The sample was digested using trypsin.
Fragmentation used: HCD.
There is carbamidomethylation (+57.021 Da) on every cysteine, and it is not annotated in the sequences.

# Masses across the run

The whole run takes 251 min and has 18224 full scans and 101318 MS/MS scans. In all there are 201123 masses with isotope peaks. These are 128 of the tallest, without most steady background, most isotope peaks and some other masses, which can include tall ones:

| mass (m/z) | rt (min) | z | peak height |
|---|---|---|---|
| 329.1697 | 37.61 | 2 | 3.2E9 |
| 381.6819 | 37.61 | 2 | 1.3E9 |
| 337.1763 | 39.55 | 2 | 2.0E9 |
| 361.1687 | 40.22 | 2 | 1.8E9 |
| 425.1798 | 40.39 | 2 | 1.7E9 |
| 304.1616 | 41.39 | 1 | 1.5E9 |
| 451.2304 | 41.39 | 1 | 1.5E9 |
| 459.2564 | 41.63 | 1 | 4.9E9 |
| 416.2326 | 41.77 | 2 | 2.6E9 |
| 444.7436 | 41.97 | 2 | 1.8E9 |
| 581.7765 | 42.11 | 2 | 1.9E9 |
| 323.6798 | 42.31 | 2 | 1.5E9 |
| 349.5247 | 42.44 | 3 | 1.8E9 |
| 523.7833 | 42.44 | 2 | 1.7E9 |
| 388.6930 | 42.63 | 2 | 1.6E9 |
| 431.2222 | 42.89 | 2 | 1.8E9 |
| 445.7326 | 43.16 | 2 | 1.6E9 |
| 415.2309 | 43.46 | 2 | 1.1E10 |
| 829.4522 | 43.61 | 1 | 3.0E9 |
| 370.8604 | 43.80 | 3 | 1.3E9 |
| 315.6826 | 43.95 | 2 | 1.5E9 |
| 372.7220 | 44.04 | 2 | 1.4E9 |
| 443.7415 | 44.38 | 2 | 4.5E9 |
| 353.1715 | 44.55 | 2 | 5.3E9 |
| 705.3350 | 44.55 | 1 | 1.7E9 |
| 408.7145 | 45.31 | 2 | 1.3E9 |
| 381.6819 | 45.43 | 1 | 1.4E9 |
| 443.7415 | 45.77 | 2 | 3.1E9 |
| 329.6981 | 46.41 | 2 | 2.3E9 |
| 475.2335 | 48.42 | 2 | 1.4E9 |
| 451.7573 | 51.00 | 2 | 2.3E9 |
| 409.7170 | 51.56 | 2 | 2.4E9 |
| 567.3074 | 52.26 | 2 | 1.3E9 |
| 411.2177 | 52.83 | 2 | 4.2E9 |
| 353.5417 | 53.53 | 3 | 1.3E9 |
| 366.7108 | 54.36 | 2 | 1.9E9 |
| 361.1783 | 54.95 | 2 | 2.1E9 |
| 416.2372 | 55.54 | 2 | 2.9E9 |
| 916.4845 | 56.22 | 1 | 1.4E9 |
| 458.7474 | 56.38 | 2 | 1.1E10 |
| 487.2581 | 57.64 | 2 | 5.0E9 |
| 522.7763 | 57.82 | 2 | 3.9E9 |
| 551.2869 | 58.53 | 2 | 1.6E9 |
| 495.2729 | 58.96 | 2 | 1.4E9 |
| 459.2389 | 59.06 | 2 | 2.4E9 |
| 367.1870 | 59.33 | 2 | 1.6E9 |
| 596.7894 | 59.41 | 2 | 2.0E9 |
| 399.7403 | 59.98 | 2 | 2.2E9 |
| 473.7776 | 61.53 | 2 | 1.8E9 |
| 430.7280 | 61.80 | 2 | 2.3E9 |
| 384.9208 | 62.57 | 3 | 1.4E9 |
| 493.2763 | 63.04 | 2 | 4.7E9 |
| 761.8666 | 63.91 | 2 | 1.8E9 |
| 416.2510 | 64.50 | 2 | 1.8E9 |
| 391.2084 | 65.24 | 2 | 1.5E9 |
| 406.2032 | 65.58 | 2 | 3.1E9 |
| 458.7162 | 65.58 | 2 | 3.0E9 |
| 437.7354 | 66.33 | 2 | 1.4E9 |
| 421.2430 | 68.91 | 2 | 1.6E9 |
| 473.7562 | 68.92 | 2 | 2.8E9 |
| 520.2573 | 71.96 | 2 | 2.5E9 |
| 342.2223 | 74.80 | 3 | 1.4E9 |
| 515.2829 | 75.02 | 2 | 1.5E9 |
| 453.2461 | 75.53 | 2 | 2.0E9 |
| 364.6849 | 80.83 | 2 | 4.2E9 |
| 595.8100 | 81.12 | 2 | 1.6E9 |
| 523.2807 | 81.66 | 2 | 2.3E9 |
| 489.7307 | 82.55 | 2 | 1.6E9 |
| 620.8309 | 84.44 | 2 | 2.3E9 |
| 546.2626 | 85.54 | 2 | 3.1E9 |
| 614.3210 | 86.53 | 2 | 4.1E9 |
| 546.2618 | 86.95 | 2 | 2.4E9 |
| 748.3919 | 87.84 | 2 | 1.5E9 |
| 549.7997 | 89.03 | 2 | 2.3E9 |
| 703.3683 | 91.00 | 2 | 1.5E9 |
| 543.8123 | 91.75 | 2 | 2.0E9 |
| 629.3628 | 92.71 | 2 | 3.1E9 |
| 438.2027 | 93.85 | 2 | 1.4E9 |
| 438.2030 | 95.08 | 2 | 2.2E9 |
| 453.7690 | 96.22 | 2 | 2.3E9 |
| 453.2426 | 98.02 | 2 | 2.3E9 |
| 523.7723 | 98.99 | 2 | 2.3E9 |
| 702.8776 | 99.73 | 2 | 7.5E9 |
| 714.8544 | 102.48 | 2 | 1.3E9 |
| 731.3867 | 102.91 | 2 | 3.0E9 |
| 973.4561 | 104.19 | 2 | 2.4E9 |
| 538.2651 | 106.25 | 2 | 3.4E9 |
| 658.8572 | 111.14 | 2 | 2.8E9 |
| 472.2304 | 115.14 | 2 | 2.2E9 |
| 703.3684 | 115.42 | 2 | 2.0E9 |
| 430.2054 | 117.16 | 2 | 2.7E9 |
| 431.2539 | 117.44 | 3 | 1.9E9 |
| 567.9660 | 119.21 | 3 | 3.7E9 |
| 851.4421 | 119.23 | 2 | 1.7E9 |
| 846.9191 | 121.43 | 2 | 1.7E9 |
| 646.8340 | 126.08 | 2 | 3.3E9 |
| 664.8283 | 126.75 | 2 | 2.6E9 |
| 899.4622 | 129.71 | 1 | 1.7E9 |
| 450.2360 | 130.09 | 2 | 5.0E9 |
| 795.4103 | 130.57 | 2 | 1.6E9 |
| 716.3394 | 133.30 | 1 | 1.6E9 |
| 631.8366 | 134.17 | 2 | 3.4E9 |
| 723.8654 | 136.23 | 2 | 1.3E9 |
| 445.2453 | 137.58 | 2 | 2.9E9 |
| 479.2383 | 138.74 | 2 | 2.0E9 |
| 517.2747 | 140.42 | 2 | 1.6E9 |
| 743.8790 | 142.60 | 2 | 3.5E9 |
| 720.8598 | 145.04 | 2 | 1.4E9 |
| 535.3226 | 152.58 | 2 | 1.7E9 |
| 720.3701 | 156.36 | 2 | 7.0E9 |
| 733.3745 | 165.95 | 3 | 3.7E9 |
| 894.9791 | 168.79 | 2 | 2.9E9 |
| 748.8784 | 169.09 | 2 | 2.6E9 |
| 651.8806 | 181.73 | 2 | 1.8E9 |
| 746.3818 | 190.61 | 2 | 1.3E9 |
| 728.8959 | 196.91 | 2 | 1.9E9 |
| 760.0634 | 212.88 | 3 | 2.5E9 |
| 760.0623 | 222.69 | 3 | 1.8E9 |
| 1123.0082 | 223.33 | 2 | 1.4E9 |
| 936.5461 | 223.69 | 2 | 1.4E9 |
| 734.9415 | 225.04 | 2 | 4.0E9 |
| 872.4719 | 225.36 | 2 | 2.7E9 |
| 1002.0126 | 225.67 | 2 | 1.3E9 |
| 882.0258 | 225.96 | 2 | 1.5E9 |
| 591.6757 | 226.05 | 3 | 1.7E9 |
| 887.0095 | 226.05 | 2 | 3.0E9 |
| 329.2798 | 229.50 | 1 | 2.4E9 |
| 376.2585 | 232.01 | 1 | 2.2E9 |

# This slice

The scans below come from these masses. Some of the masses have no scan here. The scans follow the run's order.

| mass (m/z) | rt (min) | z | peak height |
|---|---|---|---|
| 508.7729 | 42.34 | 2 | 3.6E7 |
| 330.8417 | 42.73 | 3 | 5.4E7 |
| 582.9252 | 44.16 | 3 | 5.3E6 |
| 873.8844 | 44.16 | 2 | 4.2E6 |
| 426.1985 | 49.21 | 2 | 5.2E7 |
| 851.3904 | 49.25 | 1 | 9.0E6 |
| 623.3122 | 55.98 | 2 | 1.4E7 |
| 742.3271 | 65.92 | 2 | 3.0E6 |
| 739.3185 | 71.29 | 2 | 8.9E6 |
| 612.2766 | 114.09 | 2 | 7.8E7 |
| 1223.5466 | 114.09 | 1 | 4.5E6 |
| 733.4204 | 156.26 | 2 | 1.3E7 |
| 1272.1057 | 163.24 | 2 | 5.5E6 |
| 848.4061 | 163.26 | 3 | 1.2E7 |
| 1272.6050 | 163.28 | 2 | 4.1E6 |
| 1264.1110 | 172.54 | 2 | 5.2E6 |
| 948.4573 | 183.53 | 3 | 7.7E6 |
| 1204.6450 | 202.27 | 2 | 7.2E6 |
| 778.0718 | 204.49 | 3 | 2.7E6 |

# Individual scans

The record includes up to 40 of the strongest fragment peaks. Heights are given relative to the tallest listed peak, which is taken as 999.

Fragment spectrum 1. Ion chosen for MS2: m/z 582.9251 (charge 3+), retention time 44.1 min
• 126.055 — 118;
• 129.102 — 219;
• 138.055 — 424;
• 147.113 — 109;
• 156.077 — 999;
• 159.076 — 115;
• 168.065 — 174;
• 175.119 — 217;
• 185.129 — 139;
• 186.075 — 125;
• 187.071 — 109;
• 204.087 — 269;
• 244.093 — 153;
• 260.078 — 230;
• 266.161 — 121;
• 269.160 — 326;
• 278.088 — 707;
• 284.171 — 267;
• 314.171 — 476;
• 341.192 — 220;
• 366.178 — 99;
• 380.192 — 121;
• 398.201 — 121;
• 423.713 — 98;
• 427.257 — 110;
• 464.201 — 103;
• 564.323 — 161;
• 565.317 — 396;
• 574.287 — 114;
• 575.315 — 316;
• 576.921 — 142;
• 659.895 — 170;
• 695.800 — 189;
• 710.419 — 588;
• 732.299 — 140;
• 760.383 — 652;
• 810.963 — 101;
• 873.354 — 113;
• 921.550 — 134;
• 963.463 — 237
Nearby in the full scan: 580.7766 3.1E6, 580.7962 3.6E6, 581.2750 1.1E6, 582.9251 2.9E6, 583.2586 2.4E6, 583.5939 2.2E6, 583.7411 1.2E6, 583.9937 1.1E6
Assigned peaks:
  129.102 y1-H2O
  147.113 y1
  159.076 a2
  187.071 b2
  244.093 b3
  266.161 y2-H2O
  284.171 y2
  576.921 precursor-H2O 3+
  695.800 y12 2+
  732.299 b14 2+
  873.354 y7
Best hit: GEGIHVSGHGCQEDHK (90%)

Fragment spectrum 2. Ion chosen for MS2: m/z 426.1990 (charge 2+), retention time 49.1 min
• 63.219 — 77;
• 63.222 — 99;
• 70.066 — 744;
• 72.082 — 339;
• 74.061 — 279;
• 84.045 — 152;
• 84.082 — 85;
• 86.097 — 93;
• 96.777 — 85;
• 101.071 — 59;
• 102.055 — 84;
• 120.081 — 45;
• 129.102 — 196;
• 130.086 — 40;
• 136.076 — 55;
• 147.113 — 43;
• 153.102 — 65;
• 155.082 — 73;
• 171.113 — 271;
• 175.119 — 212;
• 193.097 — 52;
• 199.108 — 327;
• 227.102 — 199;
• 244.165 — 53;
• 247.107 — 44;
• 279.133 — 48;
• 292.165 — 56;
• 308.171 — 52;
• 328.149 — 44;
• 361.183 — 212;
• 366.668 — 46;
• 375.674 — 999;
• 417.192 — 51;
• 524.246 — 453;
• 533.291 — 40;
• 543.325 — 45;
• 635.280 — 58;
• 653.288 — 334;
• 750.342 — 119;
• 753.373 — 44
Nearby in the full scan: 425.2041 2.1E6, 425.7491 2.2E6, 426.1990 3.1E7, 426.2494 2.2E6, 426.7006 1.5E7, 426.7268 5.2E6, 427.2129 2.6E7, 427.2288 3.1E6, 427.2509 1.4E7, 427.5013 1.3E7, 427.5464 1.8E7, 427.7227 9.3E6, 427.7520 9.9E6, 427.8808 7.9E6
Assigned peaks:
  70.066 imm(P)
  74.061 a1
  84.045 imm(E-H2O)
  102.055 imm(E)
  136.076 imm(Y)
  171.113 a2
  175.119 y1
  199.108 b2
  227.102 internal-PE
  328.149 b3
  361.183 y3
  366.668 y6-H2O 2+
  375.674 y6 2+
  417.192 precursor-H2O 2+
  524.246 y4
  635.280 y5-H2O
  653.288 y5
  750.342 y6
Best hit: TPEYGER (99%)

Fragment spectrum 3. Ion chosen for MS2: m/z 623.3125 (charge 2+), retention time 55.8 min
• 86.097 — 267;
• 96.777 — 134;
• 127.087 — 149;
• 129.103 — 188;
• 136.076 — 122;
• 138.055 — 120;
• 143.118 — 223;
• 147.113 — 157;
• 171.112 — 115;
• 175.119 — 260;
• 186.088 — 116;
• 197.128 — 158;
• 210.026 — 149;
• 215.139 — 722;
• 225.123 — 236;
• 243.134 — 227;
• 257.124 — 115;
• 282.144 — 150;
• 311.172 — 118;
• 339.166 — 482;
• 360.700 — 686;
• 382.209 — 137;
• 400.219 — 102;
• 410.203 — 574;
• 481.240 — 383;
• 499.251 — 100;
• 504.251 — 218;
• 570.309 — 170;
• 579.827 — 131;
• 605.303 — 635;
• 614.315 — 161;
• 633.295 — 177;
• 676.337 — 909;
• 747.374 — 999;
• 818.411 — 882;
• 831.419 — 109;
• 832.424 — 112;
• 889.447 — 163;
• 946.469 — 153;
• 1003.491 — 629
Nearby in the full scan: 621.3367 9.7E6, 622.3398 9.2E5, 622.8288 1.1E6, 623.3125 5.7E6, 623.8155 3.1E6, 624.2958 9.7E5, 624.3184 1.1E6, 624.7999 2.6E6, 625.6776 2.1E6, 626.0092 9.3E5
Assigned peaks:
  86.097 imm(L/I)
  143.118 internal-LG-CO
  171.112 internal-LG
  175.119 y1
  186.088 internal-GGA
  215.139 a2
  225.123 b2-H2O
  243.134 b2
  257.124 internal-GGAA
  282.144 b3-H2O
  339.166 b4-H2O
  410.203 b5-H2O
  481.240 b6-H2O
  499.251 b6
  504.251 y4
  605.303 y5
  676.337 y6
  747.374 y7
  818.411 y8
  889.447 y9
  946.469 y10
  1003.491 y11
Best hit: ELGGAAAATTNNR (99%)

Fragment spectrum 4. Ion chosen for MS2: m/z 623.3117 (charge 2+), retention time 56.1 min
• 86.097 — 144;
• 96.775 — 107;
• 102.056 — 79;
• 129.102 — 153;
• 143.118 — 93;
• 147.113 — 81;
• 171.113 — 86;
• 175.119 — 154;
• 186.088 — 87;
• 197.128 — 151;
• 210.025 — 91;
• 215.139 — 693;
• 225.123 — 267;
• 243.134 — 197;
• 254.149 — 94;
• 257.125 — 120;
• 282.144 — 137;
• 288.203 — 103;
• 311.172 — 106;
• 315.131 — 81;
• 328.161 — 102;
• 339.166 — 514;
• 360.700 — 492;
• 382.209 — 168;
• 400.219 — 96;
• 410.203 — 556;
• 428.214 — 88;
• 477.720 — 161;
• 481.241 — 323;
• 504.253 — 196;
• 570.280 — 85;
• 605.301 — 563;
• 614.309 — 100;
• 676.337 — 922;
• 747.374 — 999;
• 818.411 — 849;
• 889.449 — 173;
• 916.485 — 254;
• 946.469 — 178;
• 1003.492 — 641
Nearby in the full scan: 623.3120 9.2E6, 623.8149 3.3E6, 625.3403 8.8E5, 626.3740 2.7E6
Same precursor as scan 3 and at about the same time. The peaks in common include scan 3's y4, y5, y6, y7, y8, y9, y10 and y11.
Assigned peaks:
  86.097 imm(L/I)
  102.056 a1
  143.118 internal-LG-CO
  171.113 internal-LG
  175.119 y1
  186.088 internal-GGA
  215.139 a2
  225.123 b2-H2O
  243.134 b2
  257.125 internal-GGAA
  282.144 b3-H2O
  339.166 b4-H2O
  400.219 a5
  410.203 b5-H2O
  428.214 b5
  481.241 b6-H2O
  504.253 y4
  605.301 y5
  614.309 precursor-H2O 2+
  676.337 y6
  747.374 y7
  818.411 y8
  889.449 y9
  946.469 y10
  1003.492 y11
Best hit: ELGGAAAATTNNR (99%)

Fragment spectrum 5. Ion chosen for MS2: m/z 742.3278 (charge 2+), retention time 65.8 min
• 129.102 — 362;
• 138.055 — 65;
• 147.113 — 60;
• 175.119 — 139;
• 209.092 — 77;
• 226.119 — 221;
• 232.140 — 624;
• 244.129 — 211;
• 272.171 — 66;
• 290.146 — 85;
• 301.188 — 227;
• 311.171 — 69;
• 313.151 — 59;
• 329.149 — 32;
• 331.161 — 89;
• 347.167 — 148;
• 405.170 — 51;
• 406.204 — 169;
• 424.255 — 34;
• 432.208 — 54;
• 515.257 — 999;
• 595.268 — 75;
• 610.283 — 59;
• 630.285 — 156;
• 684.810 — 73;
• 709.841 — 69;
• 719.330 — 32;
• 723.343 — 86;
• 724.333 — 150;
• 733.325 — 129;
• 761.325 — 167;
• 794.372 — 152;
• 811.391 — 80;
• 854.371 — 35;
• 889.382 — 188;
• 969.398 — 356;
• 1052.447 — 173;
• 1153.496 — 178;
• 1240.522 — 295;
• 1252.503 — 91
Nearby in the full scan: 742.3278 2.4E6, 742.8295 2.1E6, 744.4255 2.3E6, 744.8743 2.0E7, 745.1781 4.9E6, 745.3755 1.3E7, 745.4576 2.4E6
Assigned peaks:
  175.119 y1
  226.119 b2-H2O
  232.140 y2
  244.129 b2
  313.151 b3-H2O
  331.161 b3
  347.167 y3
  432.208 b4
  515.257 y5
  595.268 b5
  630.285 y6
  684.810 y12 2+
  733.325 precursor-H2O 2+
  761.325 y7
  854.371 b7
  889.382 y8
  969.398 b8
  1052.447 y9
  1153.496 y10
  1240.522 y11
  1252.503 b11
Best hit: DKSTYQMDPAN[+0.9840]GR (99%)

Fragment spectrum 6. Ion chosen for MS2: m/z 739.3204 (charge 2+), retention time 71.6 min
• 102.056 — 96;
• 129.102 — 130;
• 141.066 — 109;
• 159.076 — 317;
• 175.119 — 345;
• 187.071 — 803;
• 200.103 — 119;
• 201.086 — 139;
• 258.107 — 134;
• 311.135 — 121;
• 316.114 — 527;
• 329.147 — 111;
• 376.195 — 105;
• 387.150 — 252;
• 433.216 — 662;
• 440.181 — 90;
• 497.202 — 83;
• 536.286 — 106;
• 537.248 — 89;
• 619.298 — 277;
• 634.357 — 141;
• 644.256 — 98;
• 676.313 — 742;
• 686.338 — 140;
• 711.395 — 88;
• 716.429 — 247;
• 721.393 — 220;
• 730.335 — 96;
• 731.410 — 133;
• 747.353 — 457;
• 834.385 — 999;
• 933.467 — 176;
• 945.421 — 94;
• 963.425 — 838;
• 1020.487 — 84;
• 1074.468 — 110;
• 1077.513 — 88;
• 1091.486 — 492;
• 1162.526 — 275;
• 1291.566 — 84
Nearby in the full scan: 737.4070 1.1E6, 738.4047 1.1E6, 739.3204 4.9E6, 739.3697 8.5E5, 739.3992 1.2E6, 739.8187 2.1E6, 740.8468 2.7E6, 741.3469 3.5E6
Assigned peaks:
  102.056 imm(E)
  159.076 a2
  175.119 y1
  187.071 b2
  200.103 internal-AQ
  201.086 internal-EA
  258.107 internal-QE
  311.135 internal-EAQ-H2O
  316.114 b3
  329.147 internal-EAQ
  376.195 y3
  387.150 b4
  433.216 y4
  497.202 b5-H2O
  619.298 y5
  644.256 b6
  676.313 y6
  747.353 y7
  834.385 y8
  945.421 y9-H2O
  963.425 y9
  1074.468 y10-NH3
  1091.486 y10
  1162.526 y11
  1291.566 y12
Best hit: GEEAQESAGWGSNR (99%)

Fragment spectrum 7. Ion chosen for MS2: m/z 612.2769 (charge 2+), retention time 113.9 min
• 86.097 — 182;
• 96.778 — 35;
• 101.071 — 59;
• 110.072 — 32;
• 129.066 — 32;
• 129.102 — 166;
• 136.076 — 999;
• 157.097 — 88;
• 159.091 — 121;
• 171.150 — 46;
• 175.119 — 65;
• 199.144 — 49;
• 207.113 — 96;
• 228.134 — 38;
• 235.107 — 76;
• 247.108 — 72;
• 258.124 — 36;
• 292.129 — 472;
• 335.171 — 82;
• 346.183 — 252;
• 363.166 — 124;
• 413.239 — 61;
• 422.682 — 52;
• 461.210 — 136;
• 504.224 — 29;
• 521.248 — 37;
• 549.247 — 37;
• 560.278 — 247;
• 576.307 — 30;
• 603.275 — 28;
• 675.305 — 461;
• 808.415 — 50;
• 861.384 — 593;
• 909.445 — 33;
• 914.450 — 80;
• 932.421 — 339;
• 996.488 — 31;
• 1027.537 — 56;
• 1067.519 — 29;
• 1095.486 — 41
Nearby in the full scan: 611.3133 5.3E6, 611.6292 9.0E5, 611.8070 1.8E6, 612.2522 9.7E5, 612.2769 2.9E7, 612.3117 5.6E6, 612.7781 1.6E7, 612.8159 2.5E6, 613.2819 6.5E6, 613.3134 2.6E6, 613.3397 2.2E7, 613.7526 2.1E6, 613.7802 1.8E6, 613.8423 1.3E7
Assigned peaks:
  101.071 a2
  129.066 b2
  136.076 imm(Y)
  159.091 imm(W)
  175.119 y1
  207.113 internal-AY-CO
  235.107 internal-AY
  258.124 internal-AW
  292.129 b3
  335.171 a4
  346.183 y3
  363.166 b4
  422.682 y7-NH3 2+
  461.210 y4
  521.248 a5
  549.247 b5
  560.278 y5
  603.275 precursor-H2O 2+
  675.305 y6
  861.384 y7
  932.421 y8
  1095.486 y9
Best hit: GAYAWDVDGNR (99%)

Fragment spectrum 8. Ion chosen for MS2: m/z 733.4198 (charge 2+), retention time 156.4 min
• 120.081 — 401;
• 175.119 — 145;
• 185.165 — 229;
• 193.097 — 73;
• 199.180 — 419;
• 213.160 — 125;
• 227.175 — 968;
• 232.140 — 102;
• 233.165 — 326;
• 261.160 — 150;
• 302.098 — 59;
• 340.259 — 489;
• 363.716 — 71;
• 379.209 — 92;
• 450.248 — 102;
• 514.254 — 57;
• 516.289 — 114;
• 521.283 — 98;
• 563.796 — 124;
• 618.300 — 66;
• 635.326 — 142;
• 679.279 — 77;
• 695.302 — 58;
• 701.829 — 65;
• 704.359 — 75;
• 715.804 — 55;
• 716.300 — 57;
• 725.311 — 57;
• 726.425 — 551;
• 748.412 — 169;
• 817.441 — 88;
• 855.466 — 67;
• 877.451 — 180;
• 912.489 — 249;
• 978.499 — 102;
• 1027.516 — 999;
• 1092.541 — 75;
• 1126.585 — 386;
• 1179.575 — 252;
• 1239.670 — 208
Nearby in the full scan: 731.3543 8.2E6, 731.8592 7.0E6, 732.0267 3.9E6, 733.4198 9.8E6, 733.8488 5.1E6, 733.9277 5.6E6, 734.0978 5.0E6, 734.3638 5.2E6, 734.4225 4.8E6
Assigned peaks:
  175.119 y1
  185.165 internal-LV-CO
  199.180 a2
  213.160 internal-LV
  227.175 b2
  302.098 internal-DGE
  340.259 b3
  363.716 y7 2+
  516.289 y5
  563.796 y11 2+
  726.425 y7
  855.466 y8
  912.489 y9
  1027.516 y10
  1126.585 y11
  1239.670 y12
Best hit: ILLVDGEPLGAVNR (99%)

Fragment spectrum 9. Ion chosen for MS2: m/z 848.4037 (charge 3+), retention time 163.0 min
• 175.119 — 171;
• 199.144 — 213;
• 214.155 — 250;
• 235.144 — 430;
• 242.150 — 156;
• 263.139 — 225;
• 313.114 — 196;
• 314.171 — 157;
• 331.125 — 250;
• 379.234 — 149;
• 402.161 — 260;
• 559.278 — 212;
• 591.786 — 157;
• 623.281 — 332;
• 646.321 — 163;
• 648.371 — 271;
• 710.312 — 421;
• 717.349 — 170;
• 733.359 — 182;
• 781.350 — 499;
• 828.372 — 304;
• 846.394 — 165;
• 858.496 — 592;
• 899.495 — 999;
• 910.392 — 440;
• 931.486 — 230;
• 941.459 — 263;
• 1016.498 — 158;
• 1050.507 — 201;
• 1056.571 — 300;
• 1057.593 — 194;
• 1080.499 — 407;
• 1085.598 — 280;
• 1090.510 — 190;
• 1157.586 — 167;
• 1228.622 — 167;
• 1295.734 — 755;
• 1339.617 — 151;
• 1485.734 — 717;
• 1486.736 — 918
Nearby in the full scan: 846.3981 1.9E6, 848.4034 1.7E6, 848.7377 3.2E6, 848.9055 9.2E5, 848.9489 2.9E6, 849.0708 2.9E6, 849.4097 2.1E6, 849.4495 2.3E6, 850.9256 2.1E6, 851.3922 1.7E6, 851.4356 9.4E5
Assigned peaks:
  235.144 a2
  242.150 internal-AGL
  263.139 b2
  314.171 internal-LEA
  623.281 y6
  710.312 y7
  717.349 y8-CH4SO
  781.350 y8
  846.394 y17-H2O 2+
  910.392 y9
  1016.498 y11-CH4SO
  1080.499 y11
  1090.510 b10
  1339.617 y14
Best hit: VYPSADLSEQISTAGLEASGTGNM[+15.9949]K selected as M+1 (90%)

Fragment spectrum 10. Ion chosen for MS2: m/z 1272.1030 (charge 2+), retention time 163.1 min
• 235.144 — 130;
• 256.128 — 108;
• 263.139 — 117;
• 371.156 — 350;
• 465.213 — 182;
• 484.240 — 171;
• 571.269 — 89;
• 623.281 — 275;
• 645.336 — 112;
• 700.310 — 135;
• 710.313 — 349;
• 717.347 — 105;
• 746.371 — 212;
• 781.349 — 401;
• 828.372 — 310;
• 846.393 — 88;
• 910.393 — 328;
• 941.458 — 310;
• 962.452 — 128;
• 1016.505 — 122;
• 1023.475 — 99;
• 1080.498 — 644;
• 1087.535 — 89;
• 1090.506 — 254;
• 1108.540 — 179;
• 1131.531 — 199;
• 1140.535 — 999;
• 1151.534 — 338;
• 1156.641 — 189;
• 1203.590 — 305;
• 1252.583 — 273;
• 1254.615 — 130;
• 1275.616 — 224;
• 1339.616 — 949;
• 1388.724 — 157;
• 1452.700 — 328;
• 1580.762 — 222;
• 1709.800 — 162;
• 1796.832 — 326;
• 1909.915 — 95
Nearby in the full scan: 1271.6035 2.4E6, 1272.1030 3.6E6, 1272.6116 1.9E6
Assigned peaks:
  235.144 a2
  256.128 internal-PSA
  263.139 b2
  371.156 internal-PSAD
  465.213 y4
  484.240 internal-PSADL
  571.269 internal-PSADLS
  623.281 y6
  710.313 y7
  717.347 y8-CH4SO
  746.371 b7
  781.349 y8
  846.393 y17-H2O 2+
  910.393 y9
  962.452 b9
  1016.505 y11-CH4SO
  1023.475 y10
  1080.498 y11
  1087.535 y12-CH4SO
  1090.506 b10
  1108.540 y23-CH4SO 2+
  1131.531 y23-H2O 2+
  1140.535 y23 2+
  1151.534 y12
  1203.590 b11
  1252.583 y13
  1275.616 y14-CH4SO
  1339.616 y14
  1452.700 y15
  1580.762 y16
  1709.800 y17
  1796.832 y18
  1909.915 y19
Best hit: VYPSADLSEQISTAGLEASGTGNM[+15.9949]K selected as M+1 (99%)

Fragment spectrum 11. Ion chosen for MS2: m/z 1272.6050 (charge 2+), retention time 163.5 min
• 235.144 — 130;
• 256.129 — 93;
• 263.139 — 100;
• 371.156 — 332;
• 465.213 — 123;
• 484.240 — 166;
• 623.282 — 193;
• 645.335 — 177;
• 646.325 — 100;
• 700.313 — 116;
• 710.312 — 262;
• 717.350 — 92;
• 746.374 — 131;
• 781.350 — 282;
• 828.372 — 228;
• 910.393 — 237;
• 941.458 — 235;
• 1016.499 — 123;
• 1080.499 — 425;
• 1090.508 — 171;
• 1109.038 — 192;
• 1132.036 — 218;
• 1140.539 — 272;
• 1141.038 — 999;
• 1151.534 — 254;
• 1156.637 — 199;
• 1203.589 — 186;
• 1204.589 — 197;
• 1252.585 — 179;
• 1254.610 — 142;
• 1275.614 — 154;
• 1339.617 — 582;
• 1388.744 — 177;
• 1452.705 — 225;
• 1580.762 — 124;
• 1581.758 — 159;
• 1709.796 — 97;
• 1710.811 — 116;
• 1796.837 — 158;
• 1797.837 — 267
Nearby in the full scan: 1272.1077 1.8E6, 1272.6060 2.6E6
Assigned peaks:
  235.144 a2
  256.129 internal-PSA
  263.139 b2
  371.156 internal-PSAD
  465.213 y4
  484.240 internal-PSADL
  623.282 y6
  710.312 y7
  717.350 y8-CH4SO
  746.374 b7
  781.350 y8
  910.393 y9
  1016.499 y11-CH4SO
  1080.499 y11
  1090.508 b10
  1140.539 y23 2+
  1141.038 y23 2+ iso1
  1151.534 y12
  1203.589 b11
  1204.589 b11 iso1
  1252.585 y13
  1275.614 y14-CH4SO
  1339.617 y14
  1452.705 y15
  1580.762 y16
  1581.758 y16 iso1
  1709.796 y17
  1710.811 y17 iso1
  1796.837 y18
  1797.837 y18 iso1
Best hit: VYPSADLSEQISTAGLEASGTGNM[+15.9949]K selected as M+2 (99%)

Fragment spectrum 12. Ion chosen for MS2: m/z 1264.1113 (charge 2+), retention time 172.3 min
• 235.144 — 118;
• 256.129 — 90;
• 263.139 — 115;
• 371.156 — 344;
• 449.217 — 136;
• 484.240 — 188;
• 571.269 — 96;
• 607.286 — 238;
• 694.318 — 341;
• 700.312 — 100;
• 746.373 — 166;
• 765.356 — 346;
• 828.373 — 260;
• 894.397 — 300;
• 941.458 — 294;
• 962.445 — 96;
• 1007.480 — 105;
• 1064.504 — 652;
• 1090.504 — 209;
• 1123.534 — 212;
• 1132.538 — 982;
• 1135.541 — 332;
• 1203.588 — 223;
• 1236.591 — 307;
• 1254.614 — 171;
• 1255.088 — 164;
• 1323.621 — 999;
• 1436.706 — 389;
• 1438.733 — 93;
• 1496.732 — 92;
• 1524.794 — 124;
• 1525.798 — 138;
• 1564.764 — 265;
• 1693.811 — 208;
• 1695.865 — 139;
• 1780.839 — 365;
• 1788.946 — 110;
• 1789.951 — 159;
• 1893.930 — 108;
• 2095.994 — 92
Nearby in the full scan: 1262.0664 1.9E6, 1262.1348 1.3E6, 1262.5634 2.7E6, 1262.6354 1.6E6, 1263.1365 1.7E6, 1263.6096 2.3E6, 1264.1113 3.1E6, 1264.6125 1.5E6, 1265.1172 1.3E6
Assigned peaks:
  235.144 a2
  256.129 internal-PSA
  263.139 b2
  371.156 internal-PSAD
  449.217 y4
  484.240 internal-PSADL
  571.269 internal-PSADLS
  607.286 y6
  694.318 y7
  746.373 b7
  765.356 y8
  894.397 y9
  962.445 b9
  1007.480 y10
  1064.504 y11
  1090.504 b10
  1123.534 y23-H2O 2+
  1132.538 y23 2+
  1135.541 y12
  1203.588 b11
  1236.591 y13
  1255.088 precursor-NH3 2+
  1323.621 y14
  1436.706 y15
  1564.764 y16
  1693.811 y17
  1780.839 y18
  1893.930 y19
Best hit: VYPSADLSEQISTAGLEASGTGNMK selected as M+1 (99%)

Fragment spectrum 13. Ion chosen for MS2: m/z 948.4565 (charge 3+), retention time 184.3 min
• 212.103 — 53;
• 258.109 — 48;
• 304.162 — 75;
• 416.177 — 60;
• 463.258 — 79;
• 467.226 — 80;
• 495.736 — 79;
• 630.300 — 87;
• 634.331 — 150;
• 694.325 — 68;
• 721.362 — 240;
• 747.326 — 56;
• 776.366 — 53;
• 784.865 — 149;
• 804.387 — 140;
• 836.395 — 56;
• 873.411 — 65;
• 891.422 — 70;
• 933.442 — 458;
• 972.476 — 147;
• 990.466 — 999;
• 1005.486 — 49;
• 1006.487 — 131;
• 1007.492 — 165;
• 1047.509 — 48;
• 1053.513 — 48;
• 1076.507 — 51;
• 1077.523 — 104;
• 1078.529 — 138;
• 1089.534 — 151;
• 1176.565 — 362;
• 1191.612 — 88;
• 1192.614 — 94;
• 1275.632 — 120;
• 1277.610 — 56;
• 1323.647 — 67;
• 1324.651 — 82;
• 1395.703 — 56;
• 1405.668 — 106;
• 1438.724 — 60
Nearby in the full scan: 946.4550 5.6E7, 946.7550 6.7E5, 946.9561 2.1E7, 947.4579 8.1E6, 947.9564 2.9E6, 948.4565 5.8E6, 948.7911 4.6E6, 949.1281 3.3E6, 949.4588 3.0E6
Assigned peaks:
  258.109 internal-EQ
  416.177 internal-GTEQ
  467.226 y8 2+
  495.736 y9 2+
  634.331 y5
  721.362 y6
  836.395 y7
  933.442 y8
  990.466 y9
  1089.534 y10
  1176.565 y11
  1323.647 y12
  1324.651 y12 iso1
Best hit: PTQGNFLSLGTEQFFSVGPDSPTFNR (90%)

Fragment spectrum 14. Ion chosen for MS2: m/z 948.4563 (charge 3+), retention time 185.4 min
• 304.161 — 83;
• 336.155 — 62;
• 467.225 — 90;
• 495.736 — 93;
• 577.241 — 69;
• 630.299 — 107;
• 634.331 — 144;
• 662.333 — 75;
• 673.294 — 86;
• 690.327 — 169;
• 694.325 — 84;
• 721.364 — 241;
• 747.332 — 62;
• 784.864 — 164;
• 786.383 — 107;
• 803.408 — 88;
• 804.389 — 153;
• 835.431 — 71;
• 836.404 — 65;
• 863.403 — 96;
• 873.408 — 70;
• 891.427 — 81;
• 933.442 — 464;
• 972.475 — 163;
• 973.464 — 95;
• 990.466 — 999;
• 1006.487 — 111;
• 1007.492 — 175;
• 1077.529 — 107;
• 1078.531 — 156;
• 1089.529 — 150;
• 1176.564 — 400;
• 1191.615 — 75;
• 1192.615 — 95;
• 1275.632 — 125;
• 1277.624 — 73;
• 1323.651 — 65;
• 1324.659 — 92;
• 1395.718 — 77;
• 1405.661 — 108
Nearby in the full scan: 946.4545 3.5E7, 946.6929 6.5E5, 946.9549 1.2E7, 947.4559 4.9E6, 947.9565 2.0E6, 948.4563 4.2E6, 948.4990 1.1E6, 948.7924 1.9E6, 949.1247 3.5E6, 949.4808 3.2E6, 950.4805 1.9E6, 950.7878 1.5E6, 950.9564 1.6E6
Same precursor as scan 13. The peaks in common include that scan's y5, y6, y8, y8 2+, y9, y9 2+, y10 and y11.
Assigned peaks:
  467.225 y8 2+
  495.736 y9 2+
  634.331 y5
  721.364 y6
  933.442 y8
  990.466 y9
  1089.529 y10
  1176.564 y11
Best hit: PTQGNFLSLGTEQFFSVGPDSPTFNR (90%)

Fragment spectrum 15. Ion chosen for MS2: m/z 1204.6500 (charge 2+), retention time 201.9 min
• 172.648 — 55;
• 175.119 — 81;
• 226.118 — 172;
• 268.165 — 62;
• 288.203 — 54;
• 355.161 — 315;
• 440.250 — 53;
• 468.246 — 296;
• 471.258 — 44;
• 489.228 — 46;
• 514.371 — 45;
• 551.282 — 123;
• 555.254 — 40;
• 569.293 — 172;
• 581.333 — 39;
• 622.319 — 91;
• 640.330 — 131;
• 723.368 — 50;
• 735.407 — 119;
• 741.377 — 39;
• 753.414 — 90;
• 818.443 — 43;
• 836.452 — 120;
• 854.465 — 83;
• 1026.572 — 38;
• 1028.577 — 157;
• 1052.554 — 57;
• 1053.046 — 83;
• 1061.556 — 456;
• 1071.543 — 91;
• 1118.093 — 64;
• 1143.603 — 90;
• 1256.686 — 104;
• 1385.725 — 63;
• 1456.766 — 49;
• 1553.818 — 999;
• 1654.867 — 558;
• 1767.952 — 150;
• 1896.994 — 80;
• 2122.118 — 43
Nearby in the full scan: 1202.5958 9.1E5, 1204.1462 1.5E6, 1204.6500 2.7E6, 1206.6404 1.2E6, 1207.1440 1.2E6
Assigned peaks:
  175.119 y1
  268.165 b3-H2O
  288.203 y2
  355.161 internal-PQE
  440.250 internal-TLPQ
  468.246 internal-LPQE
  514.371 y4
  569.293 internal-PQEIT
  622.319 b6-H2O
  640.330 b6
  735.407 b7-H2O
  753.414 b7
  836.452 b8-H2O
  854.465 b8
  1052.554 y19-H2O 2+
  1053.046 y19-NH3 2+
  1061.556 y19 2+
  1118.093 y20 2+
  1767.952 y16
  1896.994 y17
  2122.118 y19
Best hit: ATLPQEITPADLDAEKAELLLR selected as M+1 (90%)

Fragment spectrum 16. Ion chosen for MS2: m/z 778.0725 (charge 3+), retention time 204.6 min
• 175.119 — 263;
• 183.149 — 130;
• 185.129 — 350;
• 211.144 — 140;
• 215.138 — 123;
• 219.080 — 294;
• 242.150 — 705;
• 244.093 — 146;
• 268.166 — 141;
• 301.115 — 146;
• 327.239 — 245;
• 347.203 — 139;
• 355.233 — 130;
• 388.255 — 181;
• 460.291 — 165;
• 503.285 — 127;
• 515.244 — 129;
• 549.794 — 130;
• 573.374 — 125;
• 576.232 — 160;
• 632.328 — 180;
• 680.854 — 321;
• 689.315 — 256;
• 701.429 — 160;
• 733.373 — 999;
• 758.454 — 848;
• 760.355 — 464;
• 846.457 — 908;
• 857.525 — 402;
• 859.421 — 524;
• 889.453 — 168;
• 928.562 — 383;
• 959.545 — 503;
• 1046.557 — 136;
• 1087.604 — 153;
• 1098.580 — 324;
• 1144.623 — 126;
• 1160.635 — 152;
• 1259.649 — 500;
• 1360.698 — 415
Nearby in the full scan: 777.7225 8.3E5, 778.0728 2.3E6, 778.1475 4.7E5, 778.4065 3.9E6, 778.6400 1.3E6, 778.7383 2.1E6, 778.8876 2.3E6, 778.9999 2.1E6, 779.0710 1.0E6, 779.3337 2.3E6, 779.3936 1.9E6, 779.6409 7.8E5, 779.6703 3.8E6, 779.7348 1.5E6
Assigned peaks:
  185.129 internal-IA
  215.138 internal-LT
  219.080 b2
  242.150 internal-QL
  244.093 internal-DAG
  268.166 b3-CH4SO
  301.115 internal-N[+0.9840]GQ
  355.233 internal-QLI
  388.255 y4
  503.285 y5
  576.232 b5
  632.328 y6
  680.854 y13 2+
  689.315 b6
  733.373 y7
  760.355 b7
  846.457 y8
  859.421 b8
  959.545 y9
  1087.604 y10
  1144.623 y11
  1259.649 y12
  1360.698 y13
Best hit: AM[+15.9949]LEDIAVLTN[+0.9840]GQLITEDAGLK (99%)

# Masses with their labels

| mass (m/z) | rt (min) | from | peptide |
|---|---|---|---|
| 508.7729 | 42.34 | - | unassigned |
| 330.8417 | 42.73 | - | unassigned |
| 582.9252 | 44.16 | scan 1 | GEGIHVSGHGCQEDHK |
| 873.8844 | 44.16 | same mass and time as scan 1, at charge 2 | GEGIHVSGHGCQEDHK |
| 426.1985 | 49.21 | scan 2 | TPEYGER |
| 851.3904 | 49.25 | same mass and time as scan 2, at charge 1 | TPEYGER |
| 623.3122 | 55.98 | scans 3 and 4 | ELGGAAAATTNNR |
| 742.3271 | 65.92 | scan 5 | DKSTYQMDPAN[+0.9840]GR |
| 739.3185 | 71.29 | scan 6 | GEEAQESAGWGSNR |
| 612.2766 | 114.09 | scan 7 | GAYAWDVDGNR |
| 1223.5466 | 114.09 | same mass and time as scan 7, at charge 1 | GAYAWDVDGNR |
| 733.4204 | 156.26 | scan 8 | ILLVDGEPLGAVNR |
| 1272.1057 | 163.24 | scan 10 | VYPSADLSEQISTAGLEASGTGNM[+15.9949]K selected as M+1 |
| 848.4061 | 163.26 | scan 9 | VYPSADLSEQISTAGLEASGTGNM[+15.9949]K selected as M+1 |
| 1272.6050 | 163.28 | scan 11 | VYPSADLSEQISTAGLEASGTGNM[+15.9949]K selected as M+2 |
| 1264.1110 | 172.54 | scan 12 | VYPSADLSEQISTAGLEASGTGNMK selected as M+1 |
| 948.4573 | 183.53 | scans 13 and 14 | PTQGNFLSLGTEQFFSVGPDSPTFNR |
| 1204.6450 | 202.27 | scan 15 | ATLPQEITPADLDAEKAELLLR selected as M+1 |
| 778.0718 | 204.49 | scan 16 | AM[+15.9949]LEDIAVLTN[+0.9840]GQLITEDAGLK |